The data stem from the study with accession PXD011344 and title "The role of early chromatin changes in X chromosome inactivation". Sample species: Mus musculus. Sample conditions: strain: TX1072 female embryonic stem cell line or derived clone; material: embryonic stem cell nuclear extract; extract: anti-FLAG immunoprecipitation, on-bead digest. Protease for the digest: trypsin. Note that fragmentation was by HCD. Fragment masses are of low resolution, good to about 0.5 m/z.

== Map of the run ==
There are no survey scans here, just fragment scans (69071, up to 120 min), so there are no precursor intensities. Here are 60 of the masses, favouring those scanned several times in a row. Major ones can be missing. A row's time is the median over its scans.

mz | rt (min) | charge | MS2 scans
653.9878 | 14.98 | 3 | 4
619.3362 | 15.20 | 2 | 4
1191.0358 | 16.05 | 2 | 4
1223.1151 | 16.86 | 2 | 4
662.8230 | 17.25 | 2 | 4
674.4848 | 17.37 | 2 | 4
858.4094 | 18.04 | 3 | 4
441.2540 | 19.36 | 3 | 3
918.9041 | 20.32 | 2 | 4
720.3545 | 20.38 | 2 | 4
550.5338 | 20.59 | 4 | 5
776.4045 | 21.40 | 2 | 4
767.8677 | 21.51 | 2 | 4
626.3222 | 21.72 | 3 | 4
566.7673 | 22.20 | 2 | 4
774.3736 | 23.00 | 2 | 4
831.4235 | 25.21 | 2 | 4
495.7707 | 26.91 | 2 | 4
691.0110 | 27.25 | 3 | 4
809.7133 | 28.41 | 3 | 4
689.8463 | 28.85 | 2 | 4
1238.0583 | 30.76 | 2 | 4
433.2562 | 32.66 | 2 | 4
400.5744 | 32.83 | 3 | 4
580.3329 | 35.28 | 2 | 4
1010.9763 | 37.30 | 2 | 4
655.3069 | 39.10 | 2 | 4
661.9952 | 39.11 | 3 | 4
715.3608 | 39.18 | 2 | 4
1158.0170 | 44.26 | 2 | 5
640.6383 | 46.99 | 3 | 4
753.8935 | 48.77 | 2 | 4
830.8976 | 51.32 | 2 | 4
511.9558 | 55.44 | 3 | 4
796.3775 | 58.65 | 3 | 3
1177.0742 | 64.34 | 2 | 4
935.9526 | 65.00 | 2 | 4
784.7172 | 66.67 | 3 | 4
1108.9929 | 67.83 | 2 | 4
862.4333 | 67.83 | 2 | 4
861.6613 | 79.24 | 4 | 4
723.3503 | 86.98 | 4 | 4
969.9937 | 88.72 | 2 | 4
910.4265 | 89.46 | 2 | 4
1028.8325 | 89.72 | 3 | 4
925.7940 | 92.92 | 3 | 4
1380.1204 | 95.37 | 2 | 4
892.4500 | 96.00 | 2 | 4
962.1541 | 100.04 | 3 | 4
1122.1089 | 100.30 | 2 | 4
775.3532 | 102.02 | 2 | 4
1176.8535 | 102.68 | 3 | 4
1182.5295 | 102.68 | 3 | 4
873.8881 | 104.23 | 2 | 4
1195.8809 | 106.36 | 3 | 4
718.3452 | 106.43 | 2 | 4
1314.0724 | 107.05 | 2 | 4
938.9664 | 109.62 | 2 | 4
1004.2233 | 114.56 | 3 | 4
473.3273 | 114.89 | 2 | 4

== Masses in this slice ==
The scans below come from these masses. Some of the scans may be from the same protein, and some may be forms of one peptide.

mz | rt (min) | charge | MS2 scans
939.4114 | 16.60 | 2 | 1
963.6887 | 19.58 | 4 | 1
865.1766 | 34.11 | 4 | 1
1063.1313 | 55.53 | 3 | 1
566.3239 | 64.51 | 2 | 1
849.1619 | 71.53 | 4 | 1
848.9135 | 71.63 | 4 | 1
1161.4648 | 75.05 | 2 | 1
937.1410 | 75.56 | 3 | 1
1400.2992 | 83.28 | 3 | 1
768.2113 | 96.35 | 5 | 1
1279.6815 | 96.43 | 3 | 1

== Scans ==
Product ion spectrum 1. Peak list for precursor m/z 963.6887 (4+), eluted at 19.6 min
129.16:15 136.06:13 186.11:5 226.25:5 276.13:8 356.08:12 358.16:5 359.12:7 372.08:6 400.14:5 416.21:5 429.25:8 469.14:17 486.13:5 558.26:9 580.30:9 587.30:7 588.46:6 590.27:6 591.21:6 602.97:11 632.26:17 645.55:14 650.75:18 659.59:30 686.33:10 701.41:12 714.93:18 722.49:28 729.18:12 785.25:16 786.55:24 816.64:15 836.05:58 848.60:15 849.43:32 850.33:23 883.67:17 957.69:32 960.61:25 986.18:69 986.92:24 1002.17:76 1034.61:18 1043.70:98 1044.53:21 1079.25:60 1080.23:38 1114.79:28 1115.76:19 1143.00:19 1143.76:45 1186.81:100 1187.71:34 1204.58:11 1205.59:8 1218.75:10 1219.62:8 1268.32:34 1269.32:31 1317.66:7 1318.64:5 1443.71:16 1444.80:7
Possible peptides:
* YKNNEAEPSGNLYSGAADGGADVKPQSGDTENQQSPR (99%)
Source protein: Ankyrin repeat domain-containing protein 26 (Ankrd26, Q811D2)
Annotated peaks: y24^2 1186.81 | y20^2 1043.70 | y30^3 1002.17 | y19^2 986.18 | y21^2 1079.25 | y15^2 or b25^3 836.05 | y25^2 1268.32 | b7 849.43 | y18^2 957.69 | b12^2 659.59 | y13^2 722.49 | y22^2 1114.79 | y14^2 786.55 | y23^2 1143.00 | y4-H2O 469.14 | y26^3 or b17^2 883.67 | b5-NH3 632.26 | y13 1443.71 | b16^2 848.60 | imm Y 136.06 | y6 729.18 | b11 1204.58 | b11^2 602.97 | y11 1218.75 | b11 isotope 1205.59 | y11 isotope 1219.62 | y3 359.12 | y13 isotope 1444.80

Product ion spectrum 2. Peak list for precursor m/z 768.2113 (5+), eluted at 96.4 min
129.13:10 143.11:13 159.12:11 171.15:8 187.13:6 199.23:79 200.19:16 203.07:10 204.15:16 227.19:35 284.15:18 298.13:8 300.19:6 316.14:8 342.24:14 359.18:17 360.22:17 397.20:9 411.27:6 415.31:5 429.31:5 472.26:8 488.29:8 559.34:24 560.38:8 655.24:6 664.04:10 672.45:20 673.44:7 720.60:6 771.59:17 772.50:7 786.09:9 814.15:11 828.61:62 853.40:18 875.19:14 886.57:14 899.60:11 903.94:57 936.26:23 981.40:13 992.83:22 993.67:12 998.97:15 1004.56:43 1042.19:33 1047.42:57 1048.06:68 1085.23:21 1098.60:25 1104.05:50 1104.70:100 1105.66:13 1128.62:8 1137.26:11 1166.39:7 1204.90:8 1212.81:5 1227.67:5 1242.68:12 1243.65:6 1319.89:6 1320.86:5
Possible peptides:
* ILDSVGIEADDDRLNKVISELNGKNIEDVIAQGVGK (99%)
Source protein: Large ribosomal subunit protein P2 (Rplp2, P99027)
Annotated peaks: a2 199.23 | y29^3 1047.42 | y25^3 or b25^3 903.94 | y31^3 1104.05 | y28^3 1004.56 | b2 227.19 | y20^2 1042.19 | y6 559.34 | y18^2 936.26 | y19^2 992.83 | y30^3 1085.23 | y7 672.45 | y4 360.22 | y8 or y15^2 771.59 | y2 204.15 | b3 342.24 | y9 886.57 | y12 1242.68 | y32^3 1137.26 | b15^2 814.15 | y1-H2O 129.13 | y5 488.29 | y6 isotope 560.38 | y7 isotope 673.44 | y2-NH3 187.13 | b4-H2O 411.27 | b4 429.31

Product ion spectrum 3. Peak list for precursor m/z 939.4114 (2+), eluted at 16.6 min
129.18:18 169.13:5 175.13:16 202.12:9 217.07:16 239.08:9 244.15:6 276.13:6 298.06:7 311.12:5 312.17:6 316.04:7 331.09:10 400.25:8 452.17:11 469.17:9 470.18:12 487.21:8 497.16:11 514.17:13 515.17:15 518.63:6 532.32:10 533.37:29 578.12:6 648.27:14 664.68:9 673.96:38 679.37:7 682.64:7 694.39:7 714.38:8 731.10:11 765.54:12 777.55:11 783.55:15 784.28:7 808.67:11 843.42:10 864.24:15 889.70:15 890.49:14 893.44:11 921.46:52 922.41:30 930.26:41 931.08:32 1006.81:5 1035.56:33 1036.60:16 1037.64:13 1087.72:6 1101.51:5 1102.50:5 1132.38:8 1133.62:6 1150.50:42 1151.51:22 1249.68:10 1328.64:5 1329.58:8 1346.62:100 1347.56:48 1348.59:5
Possible peptides:
* SENSNPVDNGSEDGSLTR (99%)
Source protein: Ankyrin repeat domain-containing protein 26 (Ankrd26, Q811D2)
Annotated peaks: y13 1346.62 | y9 921.46 | y13 isotope 1347.56 | y11 1150.50 | parent-H2O^2 930.26 | y13^2 673.96 | y10 1035.56 | y9 isotope 922.41 | y5 533.37 | y11 isotope 1151.51 | b2 217.07 | y10 isotope 1036.60 | y1 175.13 | b5-NH3 515.17 | y6 648.27 | b5-H2O 514.17 | y15-H2O^2 765.54 | y9-H2O^2 452.17 | y14^2 731.10 | y7 777.55 | b5 532.32 | y12 1249.68 | b8 843.42 | b3 331.09 | y13-NH3 1329.58 | b4-H2O 400.25 | y11-H2O 1132.38 | y2 276.13 | b11 1101.51 | y13-H2O 1328.64

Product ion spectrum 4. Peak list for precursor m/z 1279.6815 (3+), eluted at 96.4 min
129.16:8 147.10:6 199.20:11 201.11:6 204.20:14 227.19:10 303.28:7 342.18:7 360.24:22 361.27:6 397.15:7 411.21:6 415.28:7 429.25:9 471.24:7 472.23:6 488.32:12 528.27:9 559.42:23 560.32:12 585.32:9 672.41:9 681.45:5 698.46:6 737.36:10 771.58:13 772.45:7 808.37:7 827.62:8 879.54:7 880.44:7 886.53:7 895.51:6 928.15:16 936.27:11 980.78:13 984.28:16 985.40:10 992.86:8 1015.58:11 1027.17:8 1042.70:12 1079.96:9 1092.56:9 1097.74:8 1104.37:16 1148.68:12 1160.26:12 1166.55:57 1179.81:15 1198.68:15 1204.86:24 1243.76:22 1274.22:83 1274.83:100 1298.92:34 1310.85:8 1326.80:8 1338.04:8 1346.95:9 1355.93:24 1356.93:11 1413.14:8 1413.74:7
The same neutral mass as scan 2, at another charge and at about the same time. Shared peaks include scan 2's y4, y5, y6, y7, y9, y18^2, y19^2 and y31^3.
Possible peptides:
* ILDSVGIEADDDRLNKVISELNGKNIEDVIAQGVGK (99%)
Source protein: Large ribosomal subunit protein P2 (Rplp2, P99027)
Annotated peaks: y6 559.42 | y4 360.24 | b12 1243.76 | y31^3 1104.37 | b18^2 984.28 | y2 204.20 | y27^3 980.78 | y8 or y15^2 771.58 | b21^2 1148.68 | y5 488.32 | b32^3 or y33-H2O^3 1160.26 | a2 199.20 | y10 1015.58 | y18^2 936.27 | b2 227.19 | b5 528.27 | b6 585.32 | b20^2 1092.56 | b4 429.25 | y7 672.41 | y19^2 992.86 | y26^2 1413.14 | b8 827.62 | y1-H2O 129.16 | y5-NH3 471.24 | y9 886.53 | y3 303.28 | b4-H2O 411.21 | b7 698.46 | y1 147.10 | y4 isotope 361.27 | b7-NH3 681.45

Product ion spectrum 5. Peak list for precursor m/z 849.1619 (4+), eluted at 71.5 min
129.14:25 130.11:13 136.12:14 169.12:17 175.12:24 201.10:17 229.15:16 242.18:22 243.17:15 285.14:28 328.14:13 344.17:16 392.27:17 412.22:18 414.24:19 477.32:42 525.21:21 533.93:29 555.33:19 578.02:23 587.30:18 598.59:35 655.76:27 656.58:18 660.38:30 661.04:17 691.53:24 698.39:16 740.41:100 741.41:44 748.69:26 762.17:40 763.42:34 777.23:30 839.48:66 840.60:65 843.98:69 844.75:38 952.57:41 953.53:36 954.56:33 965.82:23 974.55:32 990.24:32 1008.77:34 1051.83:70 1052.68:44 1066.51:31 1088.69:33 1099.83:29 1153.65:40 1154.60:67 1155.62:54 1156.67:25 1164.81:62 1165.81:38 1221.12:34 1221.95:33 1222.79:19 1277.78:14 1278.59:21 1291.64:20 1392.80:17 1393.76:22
Possible peptides:
* FHEFHSPALEDADFDNKPMVLLVGQYSTGK isolated at M+1 (90%)
Source protein: EH domain-containing protein 1 (Ehd1, Q9WVK4) (or a close relative)
Annotated peaks: y7 740.41 | y8 839.48 | y11 or b20^2 1164.81 | y7 isotope 741.41 | y9 952.57 | b10^2 598.59 | b9 1066.51 | b9^2 533.93 | y20^2 1099.83 | b2 285.14 | b11^2 655.76 | y1-H2O 129.14 | b12^2 691.53 | y5 555.33 | b3 414.24 | b15^3 587.30 | y13 1392.80 | y4 392.27 | b5 698.39 | imm Y 136.12 | b22^2 or y12-H2O 1277.78

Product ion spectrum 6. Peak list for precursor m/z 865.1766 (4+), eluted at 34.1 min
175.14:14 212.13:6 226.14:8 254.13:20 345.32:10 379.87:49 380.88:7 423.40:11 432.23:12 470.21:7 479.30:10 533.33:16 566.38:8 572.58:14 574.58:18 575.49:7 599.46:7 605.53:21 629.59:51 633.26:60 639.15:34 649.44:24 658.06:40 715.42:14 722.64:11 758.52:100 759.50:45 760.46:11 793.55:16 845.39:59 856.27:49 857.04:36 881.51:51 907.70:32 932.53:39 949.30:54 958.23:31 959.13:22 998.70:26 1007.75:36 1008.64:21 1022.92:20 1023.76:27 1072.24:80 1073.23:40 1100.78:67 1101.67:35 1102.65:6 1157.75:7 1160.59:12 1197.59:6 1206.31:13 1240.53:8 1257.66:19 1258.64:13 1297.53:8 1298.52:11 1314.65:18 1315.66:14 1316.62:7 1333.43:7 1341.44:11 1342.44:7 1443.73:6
Possible peptides:
* VAAGKC(triox)FRLYTAWAYQHELEETTVPEIQR (35%)
Source protein: Pre-mRNA-splicing factor ATP-dependent RNA helicase DHX16 (Dhx16, Q921Y1), if the peptide is right
Annotated peaks: b13^2 758.52 | b18^2 or y9 1072.24 | y18^2 1100.78 | b8 881.51 | y11^2 658.06 | b17^2 1007.75 | y11 1314.65 | y11 isotope 1315.66 | b18^3 715.42 | y1 175.14 | y12^2 722.64 | y11-NH3 1297.53 | b11-H2O 1240.53 | b10 1157.75 | y12 1443.73

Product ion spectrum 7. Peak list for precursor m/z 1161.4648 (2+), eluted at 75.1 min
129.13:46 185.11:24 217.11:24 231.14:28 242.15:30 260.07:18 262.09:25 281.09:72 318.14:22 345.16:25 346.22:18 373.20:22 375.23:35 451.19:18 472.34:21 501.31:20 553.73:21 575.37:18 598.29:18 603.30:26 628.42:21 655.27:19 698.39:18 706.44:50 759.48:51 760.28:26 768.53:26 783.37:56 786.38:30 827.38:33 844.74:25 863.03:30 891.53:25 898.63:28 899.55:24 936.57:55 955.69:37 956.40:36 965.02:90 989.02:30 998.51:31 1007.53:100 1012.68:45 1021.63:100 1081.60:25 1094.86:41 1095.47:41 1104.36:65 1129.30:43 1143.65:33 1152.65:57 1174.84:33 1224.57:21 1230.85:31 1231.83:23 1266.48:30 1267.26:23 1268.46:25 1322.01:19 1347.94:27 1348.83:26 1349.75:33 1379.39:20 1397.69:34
Possible peptides:
* DEKKEESEESDDDMGFGLFD (99%)
Source protein: Large ribosomal subunit protein P2 (Rplp2, P99027)
Annotated peaks: b18^2 1021.63 | b17^2 965.02 | y2 281.09 | b9 1104.36 | parent-H2O^2 1152.65 | b16^2 936.57 | b6 759.48 | y7 786.38 | b15^2 863.03 | a3 345.16 | a2 217.11 | b3 373.20 | b4 501.31 | y6 655.27 | y5 598.29 | y4 451.19

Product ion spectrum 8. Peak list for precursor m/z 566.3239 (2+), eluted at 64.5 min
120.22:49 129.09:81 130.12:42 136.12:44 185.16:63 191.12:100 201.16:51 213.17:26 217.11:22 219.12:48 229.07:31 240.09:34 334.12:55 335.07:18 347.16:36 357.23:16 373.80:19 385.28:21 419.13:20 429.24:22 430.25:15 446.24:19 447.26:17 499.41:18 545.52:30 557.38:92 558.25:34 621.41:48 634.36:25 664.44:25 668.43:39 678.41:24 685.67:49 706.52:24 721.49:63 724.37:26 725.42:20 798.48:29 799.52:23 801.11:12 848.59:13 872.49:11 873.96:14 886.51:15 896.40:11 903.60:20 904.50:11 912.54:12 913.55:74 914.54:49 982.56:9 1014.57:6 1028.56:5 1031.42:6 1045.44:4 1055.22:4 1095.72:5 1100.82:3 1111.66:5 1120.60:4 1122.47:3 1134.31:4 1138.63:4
Possible peptides:
* AFDLQPISLK (99%)
Source protein: Centrosomal protein of 162 kDa (Cep162, Q6ZQ06)
Annotated peaks: a2 191.12 | y1-H2O 129.09 | y8 913.55 | b3 334.12 | b2-H2O 201.16 | imm F 120.22 | y8 isotope 914.54 | b2 219.12 | y3 347.16 | y7 798.48 | b4-H2O 429.24 | b4 447.26 | b8 872.49

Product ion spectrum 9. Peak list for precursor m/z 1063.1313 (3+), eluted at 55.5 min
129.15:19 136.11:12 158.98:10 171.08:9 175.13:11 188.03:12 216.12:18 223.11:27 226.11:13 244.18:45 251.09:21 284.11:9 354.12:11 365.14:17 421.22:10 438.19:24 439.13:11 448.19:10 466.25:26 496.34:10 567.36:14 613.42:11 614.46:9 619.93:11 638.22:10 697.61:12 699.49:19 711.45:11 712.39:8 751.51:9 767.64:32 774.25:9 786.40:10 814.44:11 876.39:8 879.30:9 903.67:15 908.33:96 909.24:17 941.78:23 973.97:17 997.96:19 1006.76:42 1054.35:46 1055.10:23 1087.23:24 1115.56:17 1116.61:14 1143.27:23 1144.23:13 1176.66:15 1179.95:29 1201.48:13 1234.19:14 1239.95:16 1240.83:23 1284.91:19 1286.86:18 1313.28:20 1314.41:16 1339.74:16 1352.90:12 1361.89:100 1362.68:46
Possible peptides:
* SYNTPGPADSWPTSDEEDYNFDNKNVPK (90%)
Source protein: Ankyrin repeat domain-containing protein 26 (Ankrd26, Q811D2)
Annotated peaks: y24^2 1361.89 | y24^3 908.33 | y2 244.18 | y17^2 1006.76 | a2 223.11 | b4 466.25 | a4 438.19 | y19^2 1143.27 | b2 251.09 | y23^2 1313.28 | y1-H2O 129.15 | y6 699.49 | y22^2 1284.91 | b3 365.14 | b11 1176.66 | y5-H2O 567.36 | y2-H2O 226.11 | imm Y 136.11 | y10^2 619.93 | y7 814.44 | imm W 158.98 | b4-H2O 448.19

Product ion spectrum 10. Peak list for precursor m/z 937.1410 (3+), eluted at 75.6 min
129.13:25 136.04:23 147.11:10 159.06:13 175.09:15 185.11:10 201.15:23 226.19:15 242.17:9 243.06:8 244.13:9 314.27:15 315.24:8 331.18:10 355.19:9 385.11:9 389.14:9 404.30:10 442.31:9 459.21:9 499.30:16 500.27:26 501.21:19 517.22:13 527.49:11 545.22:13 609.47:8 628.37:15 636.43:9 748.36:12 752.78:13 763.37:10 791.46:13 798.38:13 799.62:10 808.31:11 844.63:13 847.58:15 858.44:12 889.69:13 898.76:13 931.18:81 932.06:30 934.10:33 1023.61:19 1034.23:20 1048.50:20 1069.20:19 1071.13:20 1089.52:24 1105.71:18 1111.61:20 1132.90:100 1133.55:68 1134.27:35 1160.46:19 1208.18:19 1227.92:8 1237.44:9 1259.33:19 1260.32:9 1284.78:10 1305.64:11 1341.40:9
Possible peptides: no confident match

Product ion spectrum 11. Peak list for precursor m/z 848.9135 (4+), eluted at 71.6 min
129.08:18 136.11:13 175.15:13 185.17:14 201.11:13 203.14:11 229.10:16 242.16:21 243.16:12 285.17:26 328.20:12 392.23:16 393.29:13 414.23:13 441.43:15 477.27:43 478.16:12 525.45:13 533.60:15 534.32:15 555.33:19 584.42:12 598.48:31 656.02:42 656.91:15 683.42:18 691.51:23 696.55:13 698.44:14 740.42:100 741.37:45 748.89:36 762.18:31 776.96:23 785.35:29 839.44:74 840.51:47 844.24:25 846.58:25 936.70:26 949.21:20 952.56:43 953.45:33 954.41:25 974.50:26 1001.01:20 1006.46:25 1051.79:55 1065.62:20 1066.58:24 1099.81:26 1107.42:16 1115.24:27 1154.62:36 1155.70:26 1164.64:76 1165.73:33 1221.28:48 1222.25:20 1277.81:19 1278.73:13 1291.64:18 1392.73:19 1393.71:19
Possible peptides:
* FHEFHSPALEDADFDNKPMVLLVGQYSTGK (99%)
Source protein: EH domain-containing protein 1 (Ehd1, Q9WVK4) (or a close relative)
Annotated peaks: y7 740.42 | y11 1164.64 | y8 839.44 | b21^2 1221.28 | y8 isotope 840.51 | y7 isotope 741.37 | y9 952.56 | b8^2 477.27 | b11^2 656.02 | b13^2 748.89 | y11 isotope 1165.73 | b10^2 598.48 | b6 785.35 | b19^2 1115.24 | y20^2 1099.81 | b2 285.17 | y18^2 1006.46 | b9 1066.58 | b12^2 691.51 | b17^2 1001.01 | y10 1065.62 | y17^2 949.21 | y13 1392.73 | y13 isotope 1393.71 | y5 555.33 | b22^2 1277.81 | y1-H2O 129.08 | y6 683.42 | y4 392.23 | y10^2 or b9^2 533.60 | b5 698.44 | imm Y 136.11 | b3 414.23

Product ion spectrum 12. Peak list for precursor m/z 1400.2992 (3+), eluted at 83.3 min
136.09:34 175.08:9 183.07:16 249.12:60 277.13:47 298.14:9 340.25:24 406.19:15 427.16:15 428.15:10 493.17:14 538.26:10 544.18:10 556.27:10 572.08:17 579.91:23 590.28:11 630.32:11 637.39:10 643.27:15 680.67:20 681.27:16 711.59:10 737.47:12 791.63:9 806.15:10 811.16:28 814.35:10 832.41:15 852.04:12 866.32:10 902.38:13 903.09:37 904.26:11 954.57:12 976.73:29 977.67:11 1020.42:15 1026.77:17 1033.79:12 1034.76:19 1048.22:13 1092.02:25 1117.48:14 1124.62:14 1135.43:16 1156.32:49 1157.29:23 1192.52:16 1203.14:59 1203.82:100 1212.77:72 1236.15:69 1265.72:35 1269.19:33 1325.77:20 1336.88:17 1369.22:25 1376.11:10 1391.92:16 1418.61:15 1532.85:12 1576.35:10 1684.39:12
Possible peptides:
* YIESPLESESPN(deam)DSLILEDDSEDFISDNREENQNVR (55%)
* YIESPLESESPNDSLILEDDSEDFISDN(deam)REENQNVR (15%)
* YIESPLESESPNDSLILEDDSEDFISDNREENQNVR isolated at M+1 (10%)
Source protein: M-phase phosphoprotein 8 (Mphosph8, Q3TYA6), if the peptide is right
Annotated peaks for the first candidate: y20-H2O^2 or y31^3 1203.82 | y20^2 1212.77 | y32^3 1236.15 | a2 249.12 | y19^2 1156.32 | b2 277.13 | y33^3 1265.72 | imm Y 136.09 | y21^2 1269.19 | y16^2 976.73 | y13^2 811.16 | y23^2 1369.22 | y9^2 579.91 | y22^2 1325.77 | b10 1135.43 | a9 1020.42 | b3 406.19 | b7 832.41 | b20^2 1124.62 | b4 493.17 | b10-H2O or y29-H2O^3 1117.48 | y26^2 1532.85 | y12^2 737.47 | y29^2 1684.39 | y5 630.32 | b5 590.28 | y27^2 1576.35 | y10^2 637.39 | b7-H2O 814.35 | y1 175.08

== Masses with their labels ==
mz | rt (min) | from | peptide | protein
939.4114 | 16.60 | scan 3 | SENSNPVDNGSEDGSLTR | Ankrd26
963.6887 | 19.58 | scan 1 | YKNNEAEPSGNLYSGAADGGADVKPQSGDTENQQSPR | Ankrd26
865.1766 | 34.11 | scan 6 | VAAGKC(triox)FRLYTAWAYQHELEETTVPEIQR (only a guess) | Dhx16, if the peptide is right
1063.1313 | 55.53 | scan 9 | SYNTPGPADSWPTSDEEDYNFDNKNVPK | Ankrd26
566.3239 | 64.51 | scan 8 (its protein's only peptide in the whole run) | AFDLQPISLK | Cep162 (rests on one peptide)
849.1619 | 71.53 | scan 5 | FHEFHSPALEDADFDNKPMVLLVGQYSTGK isolated at M+1 | Ehd1 (or a close relative)
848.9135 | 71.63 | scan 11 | FHEFHSPALEDADFDNKPMVLLVGQYSTGK | Ehd1 (or a close relative)
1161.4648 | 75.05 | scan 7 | DEKKEESEESDDDMGFGLFD | Rplp2
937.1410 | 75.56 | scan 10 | not assigned | -
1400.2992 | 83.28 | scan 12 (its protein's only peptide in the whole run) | YIESPLESESPN(deam)DSLILEDDSEDFISDNREENQNVR (uncertain) | Mphosph8, if the peptide is right (rests on one peptide)
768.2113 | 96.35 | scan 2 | ILDSVGIEADDDRLNKVISELNGKNIEDVIAQGVGK | Rplp2
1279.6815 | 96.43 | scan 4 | ILDSVGIEADDDRLNKVISELNGKNIEDVIAQGVGK | Rplp2

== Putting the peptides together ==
- Scans 1, 3 and 9: 3 peptides of Ankyrin repeat domain-containing protein 26 (Ankrd26, Q811D2). These scans cover residues 229-274 and 534-570 of its 1581 residues.
- Scans 2, 4 and 7: 2 peptides of Large ribosomal subunit protein P2 (Rplp2, P99027). These scans cover residues 26-61 and 96-115 of its 115 residues.